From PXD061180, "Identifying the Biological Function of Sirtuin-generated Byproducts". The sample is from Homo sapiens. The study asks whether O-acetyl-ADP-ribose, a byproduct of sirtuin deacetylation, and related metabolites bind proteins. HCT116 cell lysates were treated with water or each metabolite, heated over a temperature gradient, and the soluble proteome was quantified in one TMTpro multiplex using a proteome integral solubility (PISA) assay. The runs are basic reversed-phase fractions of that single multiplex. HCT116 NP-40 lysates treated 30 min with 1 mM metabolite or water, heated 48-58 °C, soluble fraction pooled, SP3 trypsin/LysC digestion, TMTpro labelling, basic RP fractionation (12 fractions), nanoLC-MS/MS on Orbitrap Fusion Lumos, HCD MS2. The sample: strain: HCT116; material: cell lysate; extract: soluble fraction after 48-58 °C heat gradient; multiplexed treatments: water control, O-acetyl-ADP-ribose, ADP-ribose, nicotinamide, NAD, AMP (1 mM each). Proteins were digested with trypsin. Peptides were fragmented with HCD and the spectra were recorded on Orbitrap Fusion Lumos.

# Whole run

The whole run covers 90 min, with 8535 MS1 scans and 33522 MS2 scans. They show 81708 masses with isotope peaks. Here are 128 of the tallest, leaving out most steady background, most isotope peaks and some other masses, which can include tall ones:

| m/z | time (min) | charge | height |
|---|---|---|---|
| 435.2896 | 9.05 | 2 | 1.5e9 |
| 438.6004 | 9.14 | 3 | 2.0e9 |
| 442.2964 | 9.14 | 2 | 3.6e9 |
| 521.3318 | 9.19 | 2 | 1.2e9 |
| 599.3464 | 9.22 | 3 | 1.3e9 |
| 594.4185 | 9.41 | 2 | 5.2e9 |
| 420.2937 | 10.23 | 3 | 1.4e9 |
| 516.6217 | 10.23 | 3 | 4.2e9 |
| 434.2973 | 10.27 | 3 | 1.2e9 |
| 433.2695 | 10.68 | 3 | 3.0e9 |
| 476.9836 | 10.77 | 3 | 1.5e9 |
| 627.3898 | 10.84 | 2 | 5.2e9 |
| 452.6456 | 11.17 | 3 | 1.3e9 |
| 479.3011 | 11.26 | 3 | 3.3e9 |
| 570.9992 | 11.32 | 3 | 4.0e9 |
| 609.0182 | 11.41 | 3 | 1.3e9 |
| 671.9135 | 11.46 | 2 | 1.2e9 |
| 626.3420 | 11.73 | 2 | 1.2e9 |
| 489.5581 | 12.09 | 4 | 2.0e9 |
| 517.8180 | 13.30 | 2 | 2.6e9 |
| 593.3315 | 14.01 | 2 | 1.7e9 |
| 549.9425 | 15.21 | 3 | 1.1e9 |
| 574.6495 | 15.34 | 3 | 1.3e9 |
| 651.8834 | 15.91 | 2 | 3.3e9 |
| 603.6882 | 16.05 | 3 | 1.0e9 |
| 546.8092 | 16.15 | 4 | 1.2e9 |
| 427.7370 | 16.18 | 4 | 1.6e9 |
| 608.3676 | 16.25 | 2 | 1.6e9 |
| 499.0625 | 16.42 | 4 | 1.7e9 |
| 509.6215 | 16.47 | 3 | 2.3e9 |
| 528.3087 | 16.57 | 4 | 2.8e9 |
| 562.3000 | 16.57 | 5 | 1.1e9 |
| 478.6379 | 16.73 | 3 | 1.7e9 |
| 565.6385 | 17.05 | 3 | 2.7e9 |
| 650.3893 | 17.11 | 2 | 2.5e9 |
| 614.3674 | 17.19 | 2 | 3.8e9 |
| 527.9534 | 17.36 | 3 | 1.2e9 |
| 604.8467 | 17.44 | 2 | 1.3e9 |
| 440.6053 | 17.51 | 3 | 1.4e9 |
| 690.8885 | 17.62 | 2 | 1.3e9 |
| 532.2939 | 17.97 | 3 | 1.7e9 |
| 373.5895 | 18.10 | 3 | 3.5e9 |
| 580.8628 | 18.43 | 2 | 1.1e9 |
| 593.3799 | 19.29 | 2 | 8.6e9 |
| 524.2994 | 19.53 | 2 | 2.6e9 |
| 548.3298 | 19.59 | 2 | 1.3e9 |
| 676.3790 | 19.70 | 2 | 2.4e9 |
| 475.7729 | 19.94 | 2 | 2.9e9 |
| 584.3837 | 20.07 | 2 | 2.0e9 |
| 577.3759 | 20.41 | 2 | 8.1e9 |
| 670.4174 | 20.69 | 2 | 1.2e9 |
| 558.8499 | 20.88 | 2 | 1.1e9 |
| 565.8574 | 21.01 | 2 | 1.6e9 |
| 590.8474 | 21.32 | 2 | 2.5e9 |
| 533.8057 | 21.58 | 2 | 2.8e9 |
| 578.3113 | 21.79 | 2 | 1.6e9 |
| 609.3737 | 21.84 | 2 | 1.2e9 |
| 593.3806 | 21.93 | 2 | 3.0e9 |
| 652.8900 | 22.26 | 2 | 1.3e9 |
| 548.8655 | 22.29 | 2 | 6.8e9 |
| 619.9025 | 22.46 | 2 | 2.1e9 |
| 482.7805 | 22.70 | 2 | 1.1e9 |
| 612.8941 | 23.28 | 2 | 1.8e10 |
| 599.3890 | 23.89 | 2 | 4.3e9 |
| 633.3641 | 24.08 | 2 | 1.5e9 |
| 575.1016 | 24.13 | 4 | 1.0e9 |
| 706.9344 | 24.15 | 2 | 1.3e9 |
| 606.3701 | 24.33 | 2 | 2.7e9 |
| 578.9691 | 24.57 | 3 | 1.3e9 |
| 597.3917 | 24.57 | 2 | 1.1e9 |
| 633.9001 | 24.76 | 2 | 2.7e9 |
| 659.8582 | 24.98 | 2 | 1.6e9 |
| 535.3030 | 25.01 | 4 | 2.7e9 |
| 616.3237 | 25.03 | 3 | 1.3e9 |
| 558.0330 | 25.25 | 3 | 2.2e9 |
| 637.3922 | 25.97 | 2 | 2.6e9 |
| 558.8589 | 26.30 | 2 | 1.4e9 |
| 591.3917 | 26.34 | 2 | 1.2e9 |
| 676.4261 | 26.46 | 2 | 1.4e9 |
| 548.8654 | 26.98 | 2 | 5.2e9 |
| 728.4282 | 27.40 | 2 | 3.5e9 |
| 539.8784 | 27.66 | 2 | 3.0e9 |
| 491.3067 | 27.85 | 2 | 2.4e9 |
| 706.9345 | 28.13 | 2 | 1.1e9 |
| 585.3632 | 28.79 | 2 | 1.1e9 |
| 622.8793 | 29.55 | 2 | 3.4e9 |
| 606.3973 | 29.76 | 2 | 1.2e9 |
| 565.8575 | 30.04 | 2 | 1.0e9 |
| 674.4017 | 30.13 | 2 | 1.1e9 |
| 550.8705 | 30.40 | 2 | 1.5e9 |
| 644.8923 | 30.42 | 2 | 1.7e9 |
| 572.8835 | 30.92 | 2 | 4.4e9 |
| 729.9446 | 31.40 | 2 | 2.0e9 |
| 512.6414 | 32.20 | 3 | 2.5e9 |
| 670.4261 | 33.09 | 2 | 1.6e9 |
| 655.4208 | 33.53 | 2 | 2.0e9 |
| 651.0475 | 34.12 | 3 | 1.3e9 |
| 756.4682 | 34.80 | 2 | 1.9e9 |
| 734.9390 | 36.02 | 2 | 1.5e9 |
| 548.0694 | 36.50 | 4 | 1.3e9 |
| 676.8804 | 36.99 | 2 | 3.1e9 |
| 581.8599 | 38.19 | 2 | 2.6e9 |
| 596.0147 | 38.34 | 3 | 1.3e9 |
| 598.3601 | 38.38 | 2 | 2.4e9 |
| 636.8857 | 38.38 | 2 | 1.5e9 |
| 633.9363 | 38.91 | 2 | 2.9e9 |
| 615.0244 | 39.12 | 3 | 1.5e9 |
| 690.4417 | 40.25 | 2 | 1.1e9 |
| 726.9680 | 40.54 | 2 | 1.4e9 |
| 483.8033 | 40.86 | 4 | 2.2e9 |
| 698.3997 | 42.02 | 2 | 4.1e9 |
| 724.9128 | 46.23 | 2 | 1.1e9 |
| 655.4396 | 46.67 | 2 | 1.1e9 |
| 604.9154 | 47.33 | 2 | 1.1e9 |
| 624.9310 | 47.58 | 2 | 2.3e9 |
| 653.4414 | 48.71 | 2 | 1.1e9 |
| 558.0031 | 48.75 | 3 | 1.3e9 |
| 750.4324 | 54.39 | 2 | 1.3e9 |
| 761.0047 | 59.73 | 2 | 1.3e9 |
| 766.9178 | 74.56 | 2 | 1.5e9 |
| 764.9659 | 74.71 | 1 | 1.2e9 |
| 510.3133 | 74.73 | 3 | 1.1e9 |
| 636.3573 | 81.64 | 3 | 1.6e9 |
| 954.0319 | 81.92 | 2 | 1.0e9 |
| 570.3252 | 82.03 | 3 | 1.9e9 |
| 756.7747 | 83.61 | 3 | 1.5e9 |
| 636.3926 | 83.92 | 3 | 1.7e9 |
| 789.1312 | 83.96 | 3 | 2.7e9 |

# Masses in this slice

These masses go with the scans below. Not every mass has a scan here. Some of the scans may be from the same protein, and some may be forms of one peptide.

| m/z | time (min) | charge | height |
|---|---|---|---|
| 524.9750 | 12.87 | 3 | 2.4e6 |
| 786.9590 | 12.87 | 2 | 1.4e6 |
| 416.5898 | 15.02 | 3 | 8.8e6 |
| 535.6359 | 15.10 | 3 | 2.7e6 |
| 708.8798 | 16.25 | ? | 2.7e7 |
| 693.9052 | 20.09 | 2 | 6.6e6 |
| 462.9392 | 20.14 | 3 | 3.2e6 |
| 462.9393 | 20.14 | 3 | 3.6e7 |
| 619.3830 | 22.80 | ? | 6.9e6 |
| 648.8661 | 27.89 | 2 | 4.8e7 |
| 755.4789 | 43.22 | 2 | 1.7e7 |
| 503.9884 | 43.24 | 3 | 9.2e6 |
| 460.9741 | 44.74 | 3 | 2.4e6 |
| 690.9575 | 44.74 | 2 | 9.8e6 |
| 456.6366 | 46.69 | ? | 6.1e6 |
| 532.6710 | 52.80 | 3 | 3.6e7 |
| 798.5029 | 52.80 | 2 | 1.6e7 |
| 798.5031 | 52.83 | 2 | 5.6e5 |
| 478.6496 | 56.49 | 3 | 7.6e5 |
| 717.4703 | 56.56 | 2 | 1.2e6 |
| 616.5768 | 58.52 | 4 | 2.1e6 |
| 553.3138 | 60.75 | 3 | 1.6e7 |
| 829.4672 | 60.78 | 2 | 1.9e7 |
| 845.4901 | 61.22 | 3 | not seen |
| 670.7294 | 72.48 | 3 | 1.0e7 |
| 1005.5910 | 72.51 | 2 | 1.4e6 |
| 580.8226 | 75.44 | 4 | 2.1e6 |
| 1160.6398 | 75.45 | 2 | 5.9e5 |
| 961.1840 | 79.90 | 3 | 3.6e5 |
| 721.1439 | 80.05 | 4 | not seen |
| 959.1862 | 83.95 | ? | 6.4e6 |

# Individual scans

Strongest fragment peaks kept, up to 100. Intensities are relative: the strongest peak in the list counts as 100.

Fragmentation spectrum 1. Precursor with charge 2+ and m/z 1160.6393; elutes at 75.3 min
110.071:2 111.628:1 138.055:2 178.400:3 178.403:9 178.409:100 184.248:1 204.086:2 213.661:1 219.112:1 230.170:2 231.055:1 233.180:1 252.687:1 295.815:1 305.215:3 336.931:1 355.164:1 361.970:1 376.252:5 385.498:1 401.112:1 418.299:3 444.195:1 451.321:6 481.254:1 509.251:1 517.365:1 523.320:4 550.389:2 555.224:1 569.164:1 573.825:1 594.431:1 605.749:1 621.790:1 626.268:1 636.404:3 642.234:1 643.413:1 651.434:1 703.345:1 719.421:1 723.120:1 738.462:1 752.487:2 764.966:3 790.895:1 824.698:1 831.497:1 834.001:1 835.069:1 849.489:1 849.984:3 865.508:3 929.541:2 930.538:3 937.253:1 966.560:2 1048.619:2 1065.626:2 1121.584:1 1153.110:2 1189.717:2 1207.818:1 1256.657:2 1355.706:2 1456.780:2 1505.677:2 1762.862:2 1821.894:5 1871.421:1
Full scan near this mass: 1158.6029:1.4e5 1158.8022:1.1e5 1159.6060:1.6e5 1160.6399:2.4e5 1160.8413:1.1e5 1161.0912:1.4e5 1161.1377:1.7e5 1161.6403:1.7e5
Shortlist:
- (tmtpro)-AFLTQTVC(cam)LDDTTVK(tmtpro), fairly confident, 90%
Identified fragments: 451.321 is y(1), 376.252 is b(1), 523.320 is b(2), 636.404 is b(3), 305.215 is intact tag, 865.508 is b(5), 966.560 is b(6), 550.389 is y(2), 752.487 is y(4), 1065.626 is b(7), 651.434 is y(3)

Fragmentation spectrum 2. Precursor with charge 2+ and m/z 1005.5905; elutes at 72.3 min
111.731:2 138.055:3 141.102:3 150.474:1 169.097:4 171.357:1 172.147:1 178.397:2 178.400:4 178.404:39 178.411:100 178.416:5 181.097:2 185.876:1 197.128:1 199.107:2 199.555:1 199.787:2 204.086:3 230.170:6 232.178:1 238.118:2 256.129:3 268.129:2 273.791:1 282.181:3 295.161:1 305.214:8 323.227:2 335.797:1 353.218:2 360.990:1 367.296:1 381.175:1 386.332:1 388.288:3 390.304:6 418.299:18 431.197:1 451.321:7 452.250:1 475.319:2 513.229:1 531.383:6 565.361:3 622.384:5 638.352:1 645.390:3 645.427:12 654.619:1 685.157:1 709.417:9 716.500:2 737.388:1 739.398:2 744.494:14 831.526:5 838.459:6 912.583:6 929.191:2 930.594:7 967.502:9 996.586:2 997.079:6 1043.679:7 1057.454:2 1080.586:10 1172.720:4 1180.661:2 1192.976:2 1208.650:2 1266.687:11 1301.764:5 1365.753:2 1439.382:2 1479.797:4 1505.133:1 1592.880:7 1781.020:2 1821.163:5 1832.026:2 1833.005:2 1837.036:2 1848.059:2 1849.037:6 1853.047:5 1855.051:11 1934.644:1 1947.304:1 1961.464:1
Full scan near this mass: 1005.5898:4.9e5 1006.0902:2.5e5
Shortlist:
- (tmtpro)-ILNVSVIEESGNK(tmtpro), confident, 99%
Identified fragments: 418.299 is b(1), 744.494 is b(4), 645.427 is b(3), 1266.687 is y(9), 1080.586 is y(7), 709.417 is y(4), 967.502 is y(6), 305.214 is intact tag, 451.321 is y(1), 930.594 is b(6), 1043.679 is b(7), 1592.880 is y(12), 390.304 is a(1), 912.583 is b(6)-H2O, 531.383 is b(2), 838.459 is y(5), 997.079 is precursor-NH3++, 831.526 is b(5), 1301.764 is b(9), 622.384 is y(3), 1172.720 is b(8), 1479.797 is y(11), 565.361 is y(2), 1365.753 is y(10), 716.500 is a(4), 996.586 is precursor-H2O++

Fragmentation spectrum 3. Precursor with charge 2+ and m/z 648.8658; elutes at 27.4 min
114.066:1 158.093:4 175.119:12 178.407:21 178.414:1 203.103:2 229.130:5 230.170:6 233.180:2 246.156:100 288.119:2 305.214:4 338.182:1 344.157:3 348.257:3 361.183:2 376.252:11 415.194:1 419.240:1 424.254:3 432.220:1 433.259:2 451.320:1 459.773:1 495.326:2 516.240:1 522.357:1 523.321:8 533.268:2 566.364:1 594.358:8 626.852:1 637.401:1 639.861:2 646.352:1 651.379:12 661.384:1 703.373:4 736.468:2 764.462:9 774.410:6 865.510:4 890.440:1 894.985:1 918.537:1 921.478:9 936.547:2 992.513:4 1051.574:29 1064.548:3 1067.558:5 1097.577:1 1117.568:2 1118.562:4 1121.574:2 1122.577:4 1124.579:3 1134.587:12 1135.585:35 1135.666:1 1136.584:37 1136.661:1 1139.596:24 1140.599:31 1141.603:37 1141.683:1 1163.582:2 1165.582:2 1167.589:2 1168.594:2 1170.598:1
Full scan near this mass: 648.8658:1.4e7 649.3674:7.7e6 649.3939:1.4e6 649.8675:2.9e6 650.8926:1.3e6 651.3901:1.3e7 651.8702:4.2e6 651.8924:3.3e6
Shortlist:
- (tmtpro)-AFAGLTADAR, confident, 99%
Identified fragments: 246.156 is y(2), 1051.574 is b(8), 175.119 is y(1), 651.379 is b(4), 376.252 is b(1), 921.478 is y(9), 764.462 is b(5), 523.321 is b(2), 594.358 is b(3), 774.410 is y(8), 229.130 is y(2)-NH3, 865.510 is b(6), 305.214 is intact tag, 158.093 is y(1)-NH3, 703.373 is y(7), 348.257 is a(1), 344.157 is y(3)-NH3, 736.468 is a(5), 288.119 is internal TAD, 936.547 is b(7), 639.861 is precursor-H2O++, 361.183 is y(3), 533.268 is y(5), 495.326 is a(2), 646.352 is y(6), 432.220 is y(4), 415.194 is y(4)-NH3, 566.364 is a(3), 516.240 is y(5)-NH3, 918.537 is b(7)-H2O

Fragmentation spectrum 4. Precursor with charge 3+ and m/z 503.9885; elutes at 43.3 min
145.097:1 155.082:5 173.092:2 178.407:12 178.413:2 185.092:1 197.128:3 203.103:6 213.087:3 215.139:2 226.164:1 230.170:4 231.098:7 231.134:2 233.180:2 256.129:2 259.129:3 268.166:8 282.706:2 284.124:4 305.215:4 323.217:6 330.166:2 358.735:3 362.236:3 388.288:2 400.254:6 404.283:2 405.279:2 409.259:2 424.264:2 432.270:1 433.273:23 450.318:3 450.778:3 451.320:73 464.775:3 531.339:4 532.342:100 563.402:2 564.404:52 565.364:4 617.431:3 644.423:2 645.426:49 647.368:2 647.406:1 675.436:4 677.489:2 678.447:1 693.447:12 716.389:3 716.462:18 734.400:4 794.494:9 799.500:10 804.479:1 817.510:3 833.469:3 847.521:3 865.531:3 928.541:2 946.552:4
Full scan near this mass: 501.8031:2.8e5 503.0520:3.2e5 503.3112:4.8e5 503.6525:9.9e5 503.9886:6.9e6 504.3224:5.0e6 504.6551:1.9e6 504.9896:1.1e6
Shortlist:
- (tmtpro)-GAVIATELK(tmtpro), confident, 99%
Identified fragments: 532.342 is b(3), 451.320 is y(1), 564.404 is y(2), 645.426 is b(4), 433.273 is b(2), 716.462 is b(5), 693.447 is y(3), 799.500 is b(6)-H2O, 794.494 is y(4), 231.098 is internal TE, 203.103 is internal TE-CO, 155.082 is internal AT-H2O, 675.436 is y(3)-H2O, 946.552 is b(7), 305.215 is intact tag, 213.087 is internal TE-H2O, 847.521 is y(5)-H2O, 817.510 is b(6), 865.531 is y(5), 617.431 is a(4), 362.236 is b(1), 405.279 is a(2), 173.092 is internal AT, 282.706 is y(2)++, 424.264 is y(5)-H2O++, 928.541 is b(7)-H2O, 226.164 is y(1)++, 145.097 is internal AT-CO

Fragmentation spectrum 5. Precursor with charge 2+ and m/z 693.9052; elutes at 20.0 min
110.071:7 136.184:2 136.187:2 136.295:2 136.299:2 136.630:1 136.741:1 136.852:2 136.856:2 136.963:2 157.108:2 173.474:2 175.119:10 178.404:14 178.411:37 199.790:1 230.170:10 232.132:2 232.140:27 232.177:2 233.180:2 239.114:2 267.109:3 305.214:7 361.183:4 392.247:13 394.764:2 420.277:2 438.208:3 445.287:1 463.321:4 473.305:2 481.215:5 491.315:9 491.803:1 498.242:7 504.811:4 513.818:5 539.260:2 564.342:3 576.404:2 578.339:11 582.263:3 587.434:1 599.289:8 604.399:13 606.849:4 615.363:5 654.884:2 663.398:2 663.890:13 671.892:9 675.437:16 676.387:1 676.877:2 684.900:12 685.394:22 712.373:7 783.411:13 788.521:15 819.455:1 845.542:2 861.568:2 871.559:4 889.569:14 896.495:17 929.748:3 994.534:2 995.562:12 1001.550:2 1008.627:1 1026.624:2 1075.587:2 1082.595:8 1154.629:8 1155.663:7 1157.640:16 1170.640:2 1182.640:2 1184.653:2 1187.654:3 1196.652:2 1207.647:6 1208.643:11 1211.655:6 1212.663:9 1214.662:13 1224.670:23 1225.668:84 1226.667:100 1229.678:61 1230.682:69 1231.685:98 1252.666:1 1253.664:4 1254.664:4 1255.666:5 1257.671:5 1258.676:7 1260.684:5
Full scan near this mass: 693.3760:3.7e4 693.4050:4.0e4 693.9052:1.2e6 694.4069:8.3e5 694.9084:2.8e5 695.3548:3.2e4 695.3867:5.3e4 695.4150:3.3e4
Shortlist:
- (tmtpro)-SVLALTHEGR, confident, 99%
Identified fragments: 232.140 is y(2), 685.394 is precursor-NH3++, 896.495 is y(8), 675.437 is b(4), 788.521 is b(5), 889.569 is b(6), 604.399 is b(3), 783.411 is y(7), 392.247 is b(1), 684.900 is precursor-H2O++, 995.562 is y(9), 578.339 is b(8)++, 175.119 is y(1), 491.315 is b(2), 599.289 is y(5), 305.214 is intact tag, 110.071 is imm H, 1155.663 is b(8), 712.373 is y(6), 498.242 is y(4), 513.818 is b(7)++, 481.215 is y(4)-NH3, 361.183 is y(3), 504.811 is b(7)-H2O++, 463.321 is a(2), 871.559 is b(6)-H2O, 606.849 is b(9)++, 582.263 is y(5)-NH3, 1026.624 is b(7), 157.108 is y(1)-H2O, 473.305 is b(2)-H2O, 576.404 is a(3), 861.568 is a(6)

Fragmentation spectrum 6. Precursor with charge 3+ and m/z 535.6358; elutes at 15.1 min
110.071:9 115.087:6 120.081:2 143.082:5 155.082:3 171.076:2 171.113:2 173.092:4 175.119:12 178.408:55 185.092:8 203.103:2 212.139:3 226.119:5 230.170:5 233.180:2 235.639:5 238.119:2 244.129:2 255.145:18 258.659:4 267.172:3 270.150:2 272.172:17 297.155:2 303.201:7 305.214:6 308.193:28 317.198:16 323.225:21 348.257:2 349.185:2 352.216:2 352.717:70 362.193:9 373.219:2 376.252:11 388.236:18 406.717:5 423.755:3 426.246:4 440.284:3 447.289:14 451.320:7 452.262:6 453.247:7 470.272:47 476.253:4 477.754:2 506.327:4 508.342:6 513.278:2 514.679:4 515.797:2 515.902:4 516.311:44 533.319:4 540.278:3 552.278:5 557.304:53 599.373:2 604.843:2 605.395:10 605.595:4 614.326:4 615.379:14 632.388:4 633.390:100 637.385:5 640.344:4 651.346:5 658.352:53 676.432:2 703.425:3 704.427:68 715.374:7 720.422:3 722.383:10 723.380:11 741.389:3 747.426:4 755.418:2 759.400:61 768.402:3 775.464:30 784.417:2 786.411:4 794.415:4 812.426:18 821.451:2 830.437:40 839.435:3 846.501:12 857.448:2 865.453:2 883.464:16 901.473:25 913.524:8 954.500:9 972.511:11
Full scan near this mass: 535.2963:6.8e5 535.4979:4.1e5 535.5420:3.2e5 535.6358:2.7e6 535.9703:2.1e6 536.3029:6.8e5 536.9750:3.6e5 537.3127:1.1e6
Shortlist:
- (tmtpro)-AASVAAATTSPTPR, confident, 99%
Identified fragments: 633.390 is b(4), 704.427 is b(5), 759.400 is y(7), 557.304 is y(5), 658.352 is y(6), 470.272 is y(4), 516.311 is b(3)-H2O, 830.437 is y(8), 775.464 is b(6), 901.473 is y(9), 812.426 is y(8)-H2O, 255.145 is y(2)-NH3, 272.172 is y(2), 883.464 is y(9)-H2O, 615.379 is b(4)-H2O, 447.289 is b(2), 846.501 is b(7), 175.119 is y(1), 376.252 is b(1), 972.511 is y(10), 605.395 is a(4), 954.500 is y(10)-H2O, 185.092 is internal SP, 453.247 is y(4)-NH3, 305.214 is intact tag, 115.087 is internal AA-CO, 452.262 is y(4)-H2O, 226.119 is internal AAT-H2O, 406.717 is y(8)-H2O++, 235.639 is y(4)++, 143.082 is internal AA, 506.327 is a(3), 173.092 is internal AT, 640.344 is y(6)-H2O, 741.389 is y(7)-H2O, 155.082 is internal AT-H2O, 540.278 is y(5)-NH3, 171.113 is internal VA, 348.257 is a(1), 270.150 is y(5)-H2O++, 477.754 is y(10)-H2O++, 373.219 is y(3), 203.103 is internal TT, 676.432 is a(5), 244.129 is internal AAT

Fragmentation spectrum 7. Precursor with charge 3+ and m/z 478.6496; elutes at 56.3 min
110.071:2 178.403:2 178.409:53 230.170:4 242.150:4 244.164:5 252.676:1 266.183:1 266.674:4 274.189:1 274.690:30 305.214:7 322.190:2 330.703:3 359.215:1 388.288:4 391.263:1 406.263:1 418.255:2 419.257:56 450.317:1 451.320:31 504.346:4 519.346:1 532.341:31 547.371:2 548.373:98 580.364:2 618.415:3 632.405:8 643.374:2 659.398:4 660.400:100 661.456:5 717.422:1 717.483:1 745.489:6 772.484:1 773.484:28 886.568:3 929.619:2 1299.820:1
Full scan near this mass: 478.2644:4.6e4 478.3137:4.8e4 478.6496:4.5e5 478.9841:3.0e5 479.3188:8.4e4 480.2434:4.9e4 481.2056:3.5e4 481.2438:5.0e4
Shortlist:
- (tmtpro)-NLQILPK(tmtpro), confident, 99%
Identified fragments: 660.400 is b(3), 548.373 is y(2), 419.257 is b(1), 532.341 is b(2), 451.320 is y(1), 274.690 is y(2)++, 773.484 is b(4), 632.405 is a(3), 305.214 is intact tag, 745.489 is a(4), 661.456 is y(3), 504.346 is a(2), 242.150 is internal LQ, 886.568 is b(5), 643.374 is b(3)-NH3, 391.263 is a(1)

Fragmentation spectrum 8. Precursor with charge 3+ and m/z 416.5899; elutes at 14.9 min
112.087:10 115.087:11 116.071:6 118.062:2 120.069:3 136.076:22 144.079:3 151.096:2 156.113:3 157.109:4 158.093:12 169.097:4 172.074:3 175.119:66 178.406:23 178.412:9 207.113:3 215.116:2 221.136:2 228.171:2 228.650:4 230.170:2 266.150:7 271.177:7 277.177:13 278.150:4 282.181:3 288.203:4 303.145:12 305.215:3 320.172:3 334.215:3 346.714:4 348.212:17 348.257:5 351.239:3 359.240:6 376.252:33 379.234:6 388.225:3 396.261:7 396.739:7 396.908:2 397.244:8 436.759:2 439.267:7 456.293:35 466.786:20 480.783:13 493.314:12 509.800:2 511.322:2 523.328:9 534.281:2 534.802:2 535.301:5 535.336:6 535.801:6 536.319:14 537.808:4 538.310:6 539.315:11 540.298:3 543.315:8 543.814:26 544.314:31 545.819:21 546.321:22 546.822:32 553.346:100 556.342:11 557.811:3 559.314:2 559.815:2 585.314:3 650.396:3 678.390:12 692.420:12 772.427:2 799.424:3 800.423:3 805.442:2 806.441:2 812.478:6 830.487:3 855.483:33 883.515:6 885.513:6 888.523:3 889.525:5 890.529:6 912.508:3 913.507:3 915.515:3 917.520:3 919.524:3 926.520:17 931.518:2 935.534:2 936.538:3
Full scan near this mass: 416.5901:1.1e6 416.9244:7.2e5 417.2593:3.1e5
Shortlist:
- (tmtpro)-AYRPPALR, confident, 99%
Identified fragments: 553.346 is y(5), 175.119 is y(1), 456.293 is y(4), 376.252 is b(1), 855.483 is y(7)-NH3, 136.076 is imm Y, 348.212 is b(3)++, 536.319 is y(5)-NH3, 480.783 is b(6)++, 277.177 is y(5)++, 158.093 is y(1)-NH3, 692.420 is y(6)-NH3, 678.390 is b(3)-NH3, 539.315 is b(2), 112.087 is imm R-NH3, 266.150 is internal PPA, 439.267 is y(4)-NH3, 396.739 is b(4)++, 271.177 is y(2)-NH3, 379.234 is internal PPAL, 359.240 is y(3), 889.525 is b(5), 348.257 is a(1), 288.203 is y(2), 157.109 is y(1)-H2O, 228.650 is y(4)++, 346.714 is y(6)-NH3++, 169.097 is internal PA, 388.225 is b(4)-NH3++, 305.215 is intact tag, 320.172 is internal YR, 282.181 is internal PAL, 436.759 is y(7)++, 511.322 is a(2)

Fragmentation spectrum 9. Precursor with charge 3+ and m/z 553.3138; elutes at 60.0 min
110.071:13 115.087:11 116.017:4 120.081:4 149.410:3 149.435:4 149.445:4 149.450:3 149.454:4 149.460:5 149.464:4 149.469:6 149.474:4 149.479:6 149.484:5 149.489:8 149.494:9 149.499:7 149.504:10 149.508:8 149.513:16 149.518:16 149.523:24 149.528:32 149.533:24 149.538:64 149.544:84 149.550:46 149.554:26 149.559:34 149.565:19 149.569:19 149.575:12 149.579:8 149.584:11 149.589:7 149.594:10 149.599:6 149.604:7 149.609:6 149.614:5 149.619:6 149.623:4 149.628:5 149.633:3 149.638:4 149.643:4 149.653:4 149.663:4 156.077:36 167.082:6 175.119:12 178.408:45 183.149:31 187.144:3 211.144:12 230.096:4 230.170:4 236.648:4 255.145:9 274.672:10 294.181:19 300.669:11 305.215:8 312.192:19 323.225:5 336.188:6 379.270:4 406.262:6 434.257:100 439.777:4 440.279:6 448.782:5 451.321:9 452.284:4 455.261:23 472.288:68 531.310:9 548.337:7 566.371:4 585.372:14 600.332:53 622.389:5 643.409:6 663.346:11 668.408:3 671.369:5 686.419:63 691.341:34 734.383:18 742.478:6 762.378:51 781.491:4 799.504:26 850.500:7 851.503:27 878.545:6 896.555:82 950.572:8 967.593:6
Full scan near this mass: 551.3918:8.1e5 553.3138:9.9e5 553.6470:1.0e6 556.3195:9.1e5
Shortlist:
- (tmtpro)-EPC(cam)APLTIPSIR, confident, 99%
Identified fragments: 434.257 is b(1), 896.555 is y(8), 472.288 is y(4), 686.419 is y(6), 762.378 is b(4), 691.341 is b(3), 799.504 is y(7), 455.261 is y(4)-NH3, 312.192 is internal PLT, 294.181 is internal PLT-H2O, 734.383 is a(4), 585.372 is y(5), 175.119 is y(1), 663.346 is a(3), 531.310 is b(2), 305.215 is intact tag, 950.572 is y(9)-NH3, 406.262 is a(1), 967.593 is y(9), 878.545 is y(8)-H2O, 448.782 is y(8)++, 439.777 is y(8)-H2O++, 236.648 is y(4)++, 781.491 is y(7)-H2O, 668.408 is y(6)-H2O

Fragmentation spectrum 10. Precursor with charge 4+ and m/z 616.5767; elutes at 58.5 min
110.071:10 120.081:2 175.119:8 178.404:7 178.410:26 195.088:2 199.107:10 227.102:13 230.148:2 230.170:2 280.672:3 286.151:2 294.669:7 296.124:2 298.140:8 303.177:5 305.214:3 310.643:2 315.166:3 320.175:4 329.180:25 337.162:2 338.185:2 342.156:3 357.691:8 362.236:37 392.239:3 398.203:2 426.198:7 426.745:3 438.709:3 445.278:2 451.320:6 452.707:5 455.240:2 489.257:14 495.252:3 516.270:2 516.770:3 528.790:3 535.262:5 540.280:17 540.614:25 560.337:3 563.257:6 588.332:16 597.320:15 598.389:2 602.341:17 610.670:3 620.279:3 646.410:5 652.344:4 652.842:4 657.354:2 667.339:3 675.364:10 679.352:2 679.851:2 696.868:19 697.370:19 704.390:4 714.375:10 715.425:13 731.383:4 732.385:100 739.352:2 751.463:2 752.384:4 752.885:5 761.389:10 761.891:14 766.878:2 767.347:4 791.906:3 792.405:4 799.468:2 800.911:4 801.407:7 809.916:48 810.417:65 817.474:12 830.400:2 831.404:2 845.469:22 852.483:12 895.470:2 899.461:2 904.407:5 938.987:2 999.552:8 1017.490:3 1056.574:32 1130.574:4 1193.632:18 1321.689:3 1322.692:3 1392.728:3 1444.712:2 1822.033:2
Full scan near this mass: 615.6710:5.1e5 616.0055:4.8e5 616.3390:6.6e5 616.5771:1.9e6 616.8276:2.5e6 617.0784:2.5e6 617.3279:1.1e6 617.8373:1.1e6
Shortlist:
- (tmtpro)-GPESGLPEAQHGFHLLWQR, confident, 99%
Identified fragments: 732.385 is b(5), 810.417 is y(13)++ M+1, 809.916 is y(13)++, 362.236 is b(1), 1056.574 is y(8), 540.614 is y(13)+++ M+1, 845.469 is b(6), 697.370 is y(11)++ M+1, 696.868 is y(11)++, 1193.632 is y(9), 540.280 is y(13)+++, 602.341 is y(4), 588.332 is b(3), 597.320 is y(9)++, 489.257 is y(3), 761.891 is y(12)++ M+1, 715.425 is y(5), 227.102 is internal PE, 852.483 is y(6), 817.474 is a(6), 761.389 is y(12)++, 199.107 is internal PE-CO, 675.364 is b(4), 714.375 is b(5)-H2O, 110.071 is imm H, 175.119 is y(1), 999.552 is y(7), 298.140 is internal PEA, 801.407 is y(13)-NH3++, 426.198 is internal PEAQ, 563.257 is internal PEAQH, 303.177 is y(2), 752.885 is y(12)-H2O++ M+1, 704.390 is a(5), 752.384 is y(12)-H2O++, 652.842 is y(10)-NH3++, 800.911 is y(13)-H2O++, 305.214 is intact tag, 1392.728 is y(11), 1322.692 is y(10) M+1, 426.745 is y(6)++, 560.337 is a(3), 620.279 is internal PEAQHG, 528.790 is y(8)++, 1321.689 is y(10), 342.156 is internal HGF, 337.162 is internal AQH, 657.354 is b(4)-H2O, 120.081 is imm F, 195.088 is internal HG, 455.240 is internal GFHL, 286.151 is y(2)-NH3

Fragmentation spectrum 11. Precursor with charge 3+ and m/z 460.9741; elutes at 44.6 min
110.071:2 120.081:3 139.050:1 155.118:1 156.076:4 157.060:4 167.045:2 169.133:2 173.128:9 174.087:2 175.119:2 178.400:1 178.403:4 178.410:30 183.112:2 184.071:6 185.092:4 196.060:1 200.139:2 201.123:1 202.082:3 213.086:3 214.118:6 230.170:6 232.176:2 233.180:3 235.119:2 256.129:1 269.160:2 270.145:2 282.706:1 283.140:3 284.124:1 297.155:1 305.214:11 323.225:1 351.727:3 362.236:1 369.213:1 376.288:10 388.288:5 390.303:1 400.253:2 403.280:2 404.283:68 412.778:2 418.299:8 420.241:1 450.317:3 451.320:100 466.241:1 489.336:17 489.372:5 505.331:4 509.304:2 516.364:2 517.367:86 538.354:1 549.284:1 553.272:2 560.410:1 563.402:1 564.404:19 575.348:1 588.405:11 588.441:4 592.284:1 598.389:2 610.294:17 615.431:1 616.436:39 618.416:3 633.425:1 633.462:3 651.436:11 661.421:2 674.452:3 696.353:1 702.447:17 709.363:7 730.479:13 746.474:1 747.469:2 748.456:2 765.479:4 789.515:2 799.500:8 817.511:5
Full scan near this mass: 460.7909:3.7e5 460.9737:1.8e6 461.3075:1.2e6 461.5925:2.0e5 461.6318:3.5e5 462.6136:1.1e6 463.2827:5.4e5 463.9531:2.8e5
Shortlist:
- (tmtpro)-VIVNSLK(tmtpro), fairly confident, 85%
Identified fragments: 451.320 is y(1), 517.367 is b(2), 404.283 is b(1), 616.436 is b(3), 564.404 is y(2), 730.479 is b(4), 651.436 is y(3), 305.214 is intact tag, 376.288 is a(1), 173.128 is internal SL-CO, 799.500 is b(5)-H2O, 214.118 is internal VN, 184.071 is internal NS-H2O, 817.511 is b(5), 489.372 is a(2), 765.479 is y(4), 588.441 is a(3), 202.082 is internal NS, 183.112 is internal SL-H2O, 174.087 is internal NS-CO, 747.469 is y(4)-H2O, 789.515 is a(5), 748.456 is y(4)-NH3, 201.123 is internal SL, 282.706 is y(2)++, 633.425 is y(3)-H2O

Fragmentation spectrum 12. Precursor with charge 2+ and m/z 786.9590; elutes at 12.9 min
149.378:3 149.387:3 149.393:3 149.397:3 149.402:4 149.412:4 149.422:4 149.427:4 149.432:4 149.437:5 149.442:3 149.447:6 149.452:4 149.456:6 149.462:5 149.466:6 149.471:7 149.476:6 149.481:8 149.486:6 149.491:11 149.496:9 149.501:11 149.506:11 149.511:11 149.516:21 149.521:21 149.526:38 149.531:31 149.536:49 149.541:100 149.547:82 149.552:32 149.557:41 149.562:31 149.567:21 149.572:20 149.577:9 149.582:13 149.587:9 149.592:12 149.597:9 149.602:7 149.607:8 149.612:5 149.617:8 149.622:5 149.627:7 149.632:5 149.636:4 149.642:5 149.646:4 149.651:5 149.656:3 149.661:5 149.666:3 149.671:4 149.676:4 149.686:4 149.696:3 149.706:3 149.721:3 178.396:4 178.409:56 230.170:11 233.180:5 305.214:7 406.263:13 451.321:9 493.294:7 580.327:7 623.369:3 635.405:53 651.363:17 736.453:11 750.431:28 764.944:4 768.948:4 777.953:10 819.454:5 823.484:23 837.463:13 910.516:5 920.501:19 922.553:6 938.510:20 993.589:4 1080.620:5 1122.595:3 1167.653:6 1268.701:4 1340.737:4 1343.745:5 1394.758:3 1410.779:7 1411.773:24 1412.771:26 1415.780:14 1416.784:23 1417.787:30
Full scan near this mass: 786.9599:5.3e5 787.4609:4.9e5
Shortlist:
- (tmtpro)-TSSAVSTPSK(tmtpro), confident, 99%
Identified fragments: 635.405 is y(3), 750.431 is b(5), 823.484 is y(5), 938.510 is b(7), 920.501 is b(7)-H2O, 651.363 is b(4), 406.263 is b(1), 837.463 is b(6), 736.453 is y(4), 777.953 is precursor-H2O++, 451.321 is y(1), 493.294 is b(2), 305.214 is intact tag, 580.327 is b(3), 922.553 is y(6), 1167.653 is y(9), 1080.620 is y(8), 819.454 is b(6)-H2O, 910.516 is a(7), 993.589 is y(7), 1122.595 is b(9), 623.369 is a(4)

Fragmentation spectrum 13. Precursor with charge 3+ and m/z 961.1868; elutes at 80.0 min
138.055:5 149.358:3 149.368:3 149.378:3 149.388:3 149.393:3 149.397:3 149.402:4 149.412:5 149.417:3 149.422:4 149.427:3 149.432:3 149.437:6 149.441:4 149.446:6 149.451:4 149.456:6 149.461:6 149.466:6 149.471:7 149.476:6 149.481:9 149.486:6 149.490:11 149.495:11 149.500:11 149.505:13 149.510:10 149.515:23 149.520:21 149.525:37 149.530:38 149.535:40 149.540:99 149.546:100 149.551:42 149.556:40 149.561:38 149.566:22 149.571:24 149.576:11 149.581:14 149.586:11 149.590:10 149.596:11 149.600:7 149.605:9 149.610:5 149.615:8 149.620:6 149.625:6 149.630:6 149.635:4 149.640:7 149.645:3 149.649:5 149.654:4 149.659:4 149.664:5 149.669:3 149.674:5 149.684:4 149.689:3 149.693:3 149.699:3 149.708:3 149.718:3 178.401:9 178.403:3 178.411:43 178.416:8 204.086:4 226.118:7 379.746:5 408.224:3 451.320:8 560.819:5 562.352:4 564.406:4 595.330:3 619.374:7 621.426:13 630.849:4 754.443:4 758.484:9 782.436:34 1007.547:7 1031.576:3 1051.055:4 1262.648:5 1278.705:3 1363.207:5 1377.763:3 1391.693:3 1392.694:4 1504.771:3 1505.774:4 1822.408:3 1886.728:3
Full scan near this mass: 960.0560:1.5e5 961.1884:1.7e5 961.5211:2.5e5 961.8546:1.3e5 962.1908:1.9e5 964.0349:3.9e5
Shortlist:
- (tmtpro)-TGVGYPQLSAVIEC(cam)ADSAHGLK(tmtpro), fairly confident, 90%
Identified fragments: 782.436 is b(5), 621.426 is y(3), 758.484 is y(4), 451.320 is y(1), 1007.547 is b(7), 619.374 is b(4), 379.746 is y(4)++, 1262.648 is y(9), 1392.694 is y(10) M+1, 562.352 is b(3), 1505.774 is y(11) M+1, 754.443 is a(5), 564.406 is y(2), 1391.693 is y(10), 1377.763 is b(11), 1504.771 is y(11), 1278.705 is b(10), 1031.576 is y(7)

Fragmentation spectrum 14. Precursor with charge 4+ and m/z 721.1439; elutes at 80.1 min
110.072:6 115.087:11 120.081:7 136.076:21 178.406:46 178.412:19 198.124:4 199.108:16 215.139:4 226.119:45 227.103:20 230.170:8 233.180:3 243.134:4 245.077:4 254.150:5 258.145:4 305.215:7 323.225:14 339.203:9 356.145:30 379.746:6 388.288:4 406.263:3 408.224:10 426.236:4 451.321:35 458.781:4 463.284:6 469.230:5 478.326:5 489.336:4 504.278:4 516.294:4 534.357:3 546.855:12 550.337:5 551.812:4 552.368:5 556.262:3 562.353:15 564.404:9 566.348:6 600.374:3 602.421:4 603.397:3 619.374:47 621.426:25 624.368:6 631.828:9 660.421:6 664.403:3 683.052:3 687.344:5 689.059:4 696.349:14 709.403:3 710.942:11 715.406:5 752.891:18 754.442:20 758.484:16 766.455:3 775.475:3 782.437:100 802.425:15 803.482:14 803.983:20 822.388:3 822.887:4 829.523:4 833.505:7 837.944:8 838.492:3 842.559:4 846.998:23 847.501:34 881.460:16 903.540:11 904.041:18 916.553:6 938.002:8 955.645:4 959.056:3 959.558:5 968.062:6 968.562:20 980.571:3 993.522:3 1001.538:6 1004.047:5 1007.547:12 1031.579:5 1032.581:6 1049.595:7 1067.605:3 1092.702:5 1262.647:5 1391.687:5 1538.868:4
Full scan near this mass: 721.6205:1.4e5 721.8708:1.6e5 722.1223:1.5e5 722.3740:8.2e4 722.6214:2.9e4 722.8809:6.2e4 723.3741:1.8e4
Same neutral mass as scan 13, in a different charge state and at about the same time. Shared peaks include scan 13's y(1), y(2), y(3), y(4), y(4)++, y(7), y(9) and y(10).
Shortlist:
- (tmtpro)-TGVGYPQLSAVIEC(cam)ADSAHGLK(tmtpro), fairly confident, 90%
Identified fragments: 782.437 is b(5), 619.374 is b(4), 226.119 is internal PQ, 451.321 is y(1), 621.426 is y(3), 136.076 is imm Y, 754.442 is a(5), 752.891 is y(11)++, 881.460 is y(14)++, 758.484 is y(4), 802.425 is y(12)++, 562.353 is b(3), 696.349 is y(10)++, 1007.547 is b(7), 339.203 is internal PQL, 564.404 is y(2), 631.828 is y(9)++, 837.944 is y(13)++, 938.002 is y(15)++, 305.215 is intact tag, 110.072 is imm H, 1032.581 is y(7) M+1, 916.553 is y(6), 463.284 is b(2), 379.746 is y(4)++, 687.344 is y(10)-H2O++, 1031.579 is y(7), 1391.687 is y(10), 1262.647 is y(9), 215.139 is internal IE-CO, 458.781 is y(6)++, 198.124 is internal PQ-CO, 258.145 is internal SAV, 243.134 is internal IE, 829.523 is y(5), 551.812 is y(8)++, 516.294 is y(7)++, 426.236 is internal PQLS, 534.357 is a(3), 406.263 is b(1), 993.522 is y(16)-NH3++

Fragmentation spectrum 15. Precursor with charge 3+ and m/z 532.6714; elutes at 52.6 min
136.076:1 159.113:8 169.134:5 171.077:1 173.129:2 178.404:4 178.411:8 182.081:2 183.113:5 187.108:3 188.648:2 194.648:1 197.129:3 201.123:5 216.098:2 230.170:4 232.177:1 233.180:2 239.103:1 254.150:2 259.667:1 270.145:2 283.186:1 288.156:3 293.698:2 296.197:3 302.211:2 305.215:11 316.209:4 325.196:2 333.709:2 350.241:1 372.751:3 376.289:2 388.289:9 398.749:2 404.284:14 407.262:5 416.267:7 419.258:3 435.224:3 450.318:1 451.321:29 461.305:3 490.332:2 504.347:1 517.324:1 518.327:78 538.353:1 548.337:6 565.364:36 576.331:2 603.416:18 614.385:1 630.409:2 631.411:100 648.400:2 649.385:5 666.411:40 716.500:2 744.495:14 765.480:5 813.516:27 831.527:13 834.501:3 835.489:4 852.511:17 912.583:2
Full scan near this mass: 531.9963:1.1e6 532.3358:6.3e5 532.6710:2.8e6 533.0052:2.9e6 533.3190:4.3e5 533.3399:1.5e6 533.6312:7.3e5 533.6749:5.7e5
Shortlist:
- (tmtpro)-VNIISVTNK(tmtpro), confident, 99%
Identified fragments: 631.411 is b(3), 518.327 is b(2), 666.411 is y(3), 565.364 is y(2), 451.321 is y(1), 813.516 is b(5)-H2O, 603.416 is a(3), 852.511 is y(5), 744.495 is b(4), 404.284 is b(1), 831.527 is b(5), 305.215 is intact tag, 159.113 is internal SV-CO, 548.337 is y(2)-NH3, 183.113 is internal IS-H2O, 649.385 is y(3)-NH3, 201.123 is internal IS, 765.480 is y(4), 835.489 is y(5)-NH3, 187.108 is internal SV, 834.501 is y(5)-H2O, 288.156 is internal SVT, 333.709 is y(3)++, 216.098 is internal TN, 325.196 is y(3)-NH3++, 648.400 is y(3)-H2O, 270.145 is internal SVT-H2O, 490.332 is a(2), 376.289 is a(1), 716.500 is a(4), 173.129 is internal IS-CO, 912.583 is b(6)-H2O, 283.186 is y(2)++, 614.385 is b(3)-NH3

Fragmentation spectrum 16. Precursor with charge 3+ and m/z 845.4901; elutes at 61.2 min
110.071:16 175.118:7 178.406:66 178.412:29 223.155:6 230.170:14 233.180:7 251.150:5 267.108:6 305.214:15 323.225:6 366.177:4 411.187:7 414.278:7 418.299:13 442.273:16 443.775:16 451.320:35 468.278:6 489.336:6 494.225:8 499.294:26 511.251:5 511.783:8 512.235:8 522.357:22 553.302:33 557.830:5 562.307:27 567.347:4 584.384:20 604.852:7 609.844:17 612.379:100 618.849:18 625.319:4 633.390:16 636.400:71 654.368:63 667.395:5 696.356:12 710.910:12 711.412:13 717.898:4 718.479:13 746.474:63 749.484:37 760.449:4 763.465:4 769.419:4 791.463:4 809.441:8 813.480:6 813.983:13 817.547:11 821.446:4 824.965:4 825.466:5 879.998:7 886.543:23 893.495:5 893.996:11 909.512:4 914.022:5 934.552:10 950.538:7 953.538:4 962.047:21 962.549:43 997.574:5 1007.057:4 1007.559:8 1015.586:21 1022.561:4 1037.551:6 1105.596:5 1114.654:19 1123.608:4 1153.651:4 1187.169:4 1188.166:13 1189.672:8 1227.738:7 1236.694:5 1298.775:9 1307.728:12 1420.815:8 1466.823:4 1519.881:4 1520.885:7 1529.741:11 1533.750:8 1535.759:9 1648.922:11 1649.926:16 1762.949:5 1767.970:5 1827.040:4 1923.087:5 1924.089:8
Shortlist:
- (tmtpro)-HGLPPSETIAIVEHINAK(tmtpro), confident, 99%
Identified fragments: 612.379 is b(3), 636.400 is y(3), 654.368 is b(10)++, 962.549 is y(15)++ M+1, 749.484 is y(4), 451.320 is y(1), 553.302 is b(8)-H2O++, 562.307 is b(8)++, 499.294 is b(2), 886.543 is y(5), 522.357 is y(2), 962.047 is y(15)++, 1015.586 is y(6), 584.384 is a(3), 1114.654 is y(7), 618.849 is b(9)++, 609.844 is b(9)-H2O++, 443.775 is y(5)++, 110.071 is imm H, 1649.926 is b(13) M+1, 442.273 is b(1), 305.214 is intact tag, 711.412 is b(11)++ M+1, 1307.728 is b(10), 710.910 is b(11)++, 1648.922 is b(13), 1298.775 is y(9), 1924.089 is y(15) M+1, 511.783 is b(7)++, 512.235 is internal PPSET, 1420.815 is b(11), 1007.559 is b(16)++ M+1, 1227.738 is y(8), 414.278 is a(1), 1520.885 is b(12) M+1, 411.187 is internal PPSE, 223.155 is internal HI-CO, 267.108 is internal EH, 1236.694 is b(9), 557.830 is y(7)++, 1923.087 is y(15), 893.495 is b(14)++, 825.466 is b(13)++ M+1, 1767.970 is b(14)-H2O, 1105.596 is b(8)-H2O, 251.150 is internal HI, 997.574 is y(6)-H2O, 366.177 is internal VEH, 625.319 is internal PPSETI, 760.449 is b(12)++, 1022.561 is b(7), 1519.881 is b(12), 1123.608 is b(8), 824.965 is b(13)++, 1007.057 is b(16)++, 953.538 is y(15)-NH3++

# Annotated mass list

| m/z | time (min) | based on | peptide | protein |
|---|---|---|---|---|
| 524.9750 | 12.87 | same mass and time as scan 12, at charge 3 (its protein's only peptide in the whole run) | (tmtpro)-TSSAVSTPSK(tmtpro) | RBM27 (rests on one peptide) |
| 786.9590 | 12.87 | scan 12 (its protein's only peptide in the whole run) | (tmtpro)-TSSAVSTPSK(tmtpro) | RBM27 (rests on one peptide) |
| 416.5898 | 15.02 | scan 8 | (tmtpro)-AYRPPALR | EIF2A |
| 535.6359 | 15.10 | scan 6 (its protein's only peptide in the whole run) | (tmtpro)-AASVAAATTSPTPR | ZNF652 (rests on one peptide) |
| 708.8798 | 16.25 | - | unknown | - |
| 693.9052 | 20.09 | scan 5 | (tmtpro)-SVLALTHEGR | PTGFRN |
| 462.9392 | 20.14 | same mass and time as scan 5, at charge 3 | (tmtpro)-SVLALTHEGR | PTGFRN |
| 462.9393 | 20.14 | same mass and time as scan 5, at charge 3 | (tmtpro)-SVLALTHEGR | PTGFRN |
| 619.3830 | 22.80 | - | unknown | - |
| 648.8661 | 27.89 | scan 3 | (tmtpro)-AFAGLTADAR | PSMA7 (or a close relative) |
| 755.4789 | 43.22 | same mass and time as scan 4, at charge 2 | (tmtpro)-GAVIATELK(tmtpro) | EIF3D |
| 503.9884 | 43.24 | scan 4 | (tmtpro)-GAVIATELK(tmtpro) | EIF3D |
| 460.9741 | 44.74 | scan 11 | (tmtpro)-VIVNSLK(tmtpro) | ASAH1 |
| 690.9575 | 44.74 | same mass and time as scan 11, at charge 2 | (tmtpro)-VIVNSLK(tmtpro) | ASAH1 |
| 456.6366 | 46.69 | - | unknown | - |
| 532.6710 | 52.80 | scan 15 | (tmtpro)-VNIISVTNK(tmtpro) | EIF2A |
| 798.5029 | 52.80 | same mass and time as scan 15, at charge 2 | (tmtpro)-VNIISVTNK(tmtpro) | EIF2A |
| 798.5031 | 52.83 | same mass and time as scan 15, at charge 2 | (tmtpro)-VNIISVTNK(tmtpro) | EIF2A |
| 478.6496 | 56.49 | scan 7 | (tmtpro)-NLQILPK(tmtpro) | EIF3D |
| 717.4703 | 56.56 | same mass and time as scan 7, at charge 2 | (tmtpro)-NLQILPK(tmtpro) | EIF3D |
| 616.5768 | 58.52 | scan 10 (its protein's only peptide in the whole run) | (tmtpro)-GPESGLPEAQHGFHLLWQR | KPTN (rests on one peptide) |
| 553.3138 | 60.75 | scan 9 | (tmtpro)-EPC(cam)APLTIPSIR | ITPRID2 |
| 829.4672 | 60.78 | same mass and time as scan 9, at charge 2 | (tmtpro)-EPC(cam)APLTIPSIR | ITPRID2 |
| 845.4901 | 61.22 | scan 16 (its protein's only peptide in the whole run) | (tmtpro)-HGLPPSETIAIVEHINAK(tmtpro) | PLPBP (rests on one peptide) |
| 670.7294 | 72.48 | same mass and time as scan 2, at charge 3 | (tmtpro)-ILNVSVIEESGNK(tmtpro) | ITPRID2 |
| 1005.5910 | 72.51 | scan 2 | (tmtpro)-ILNVSVIEESGNK(tmtpro) | ITPRID2 |
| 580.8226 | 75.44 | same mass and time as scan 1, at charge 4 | (tmtpro)-AFLTQTVC(cam)LDDTTVK(tmtpro) | RAB5C (or a close relative) |
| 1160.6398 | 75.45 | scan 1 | (tmtpro)-AFLTQTVC(cam)LDDTTVK(tmtpro) | RAB5C (or a close relative) |
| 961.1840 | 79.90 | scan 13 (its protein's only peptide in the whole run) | (tmtpro)-TGVGYPQLSAVIEC(cam)ADSAHGLK(tmtpro) | GMPR (rests on one peptide) |
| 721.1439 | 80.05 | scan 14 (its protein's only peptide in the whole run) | (tmtpro)-TGVGYPQLSAVIEC(cam)ADSAHGLK(tmtpro) | GMPR (rests on one peptide) |
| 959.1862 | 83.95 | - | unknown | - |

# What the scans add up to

- Scans 2 and 9: 2 peptides of Protein ITPRID2 (ITPRID2, P28290). These scans cover residues 326-338 and 446-457 of its 1259 residues.
- Scans 4 and 7: 2 peptides of Eukaryotic translation initiation factor 3 subunit D (EIF3D, O15371). These scans cover residues 118-124 and 418-426 of its 548 residues.
- Scans 8 and 15: 2 peptides of Eukaryotic translation initiation factor 2A (EIF2A, Q9BY44). These scans cover residues 59-67 and 445-452 of its 585 residues.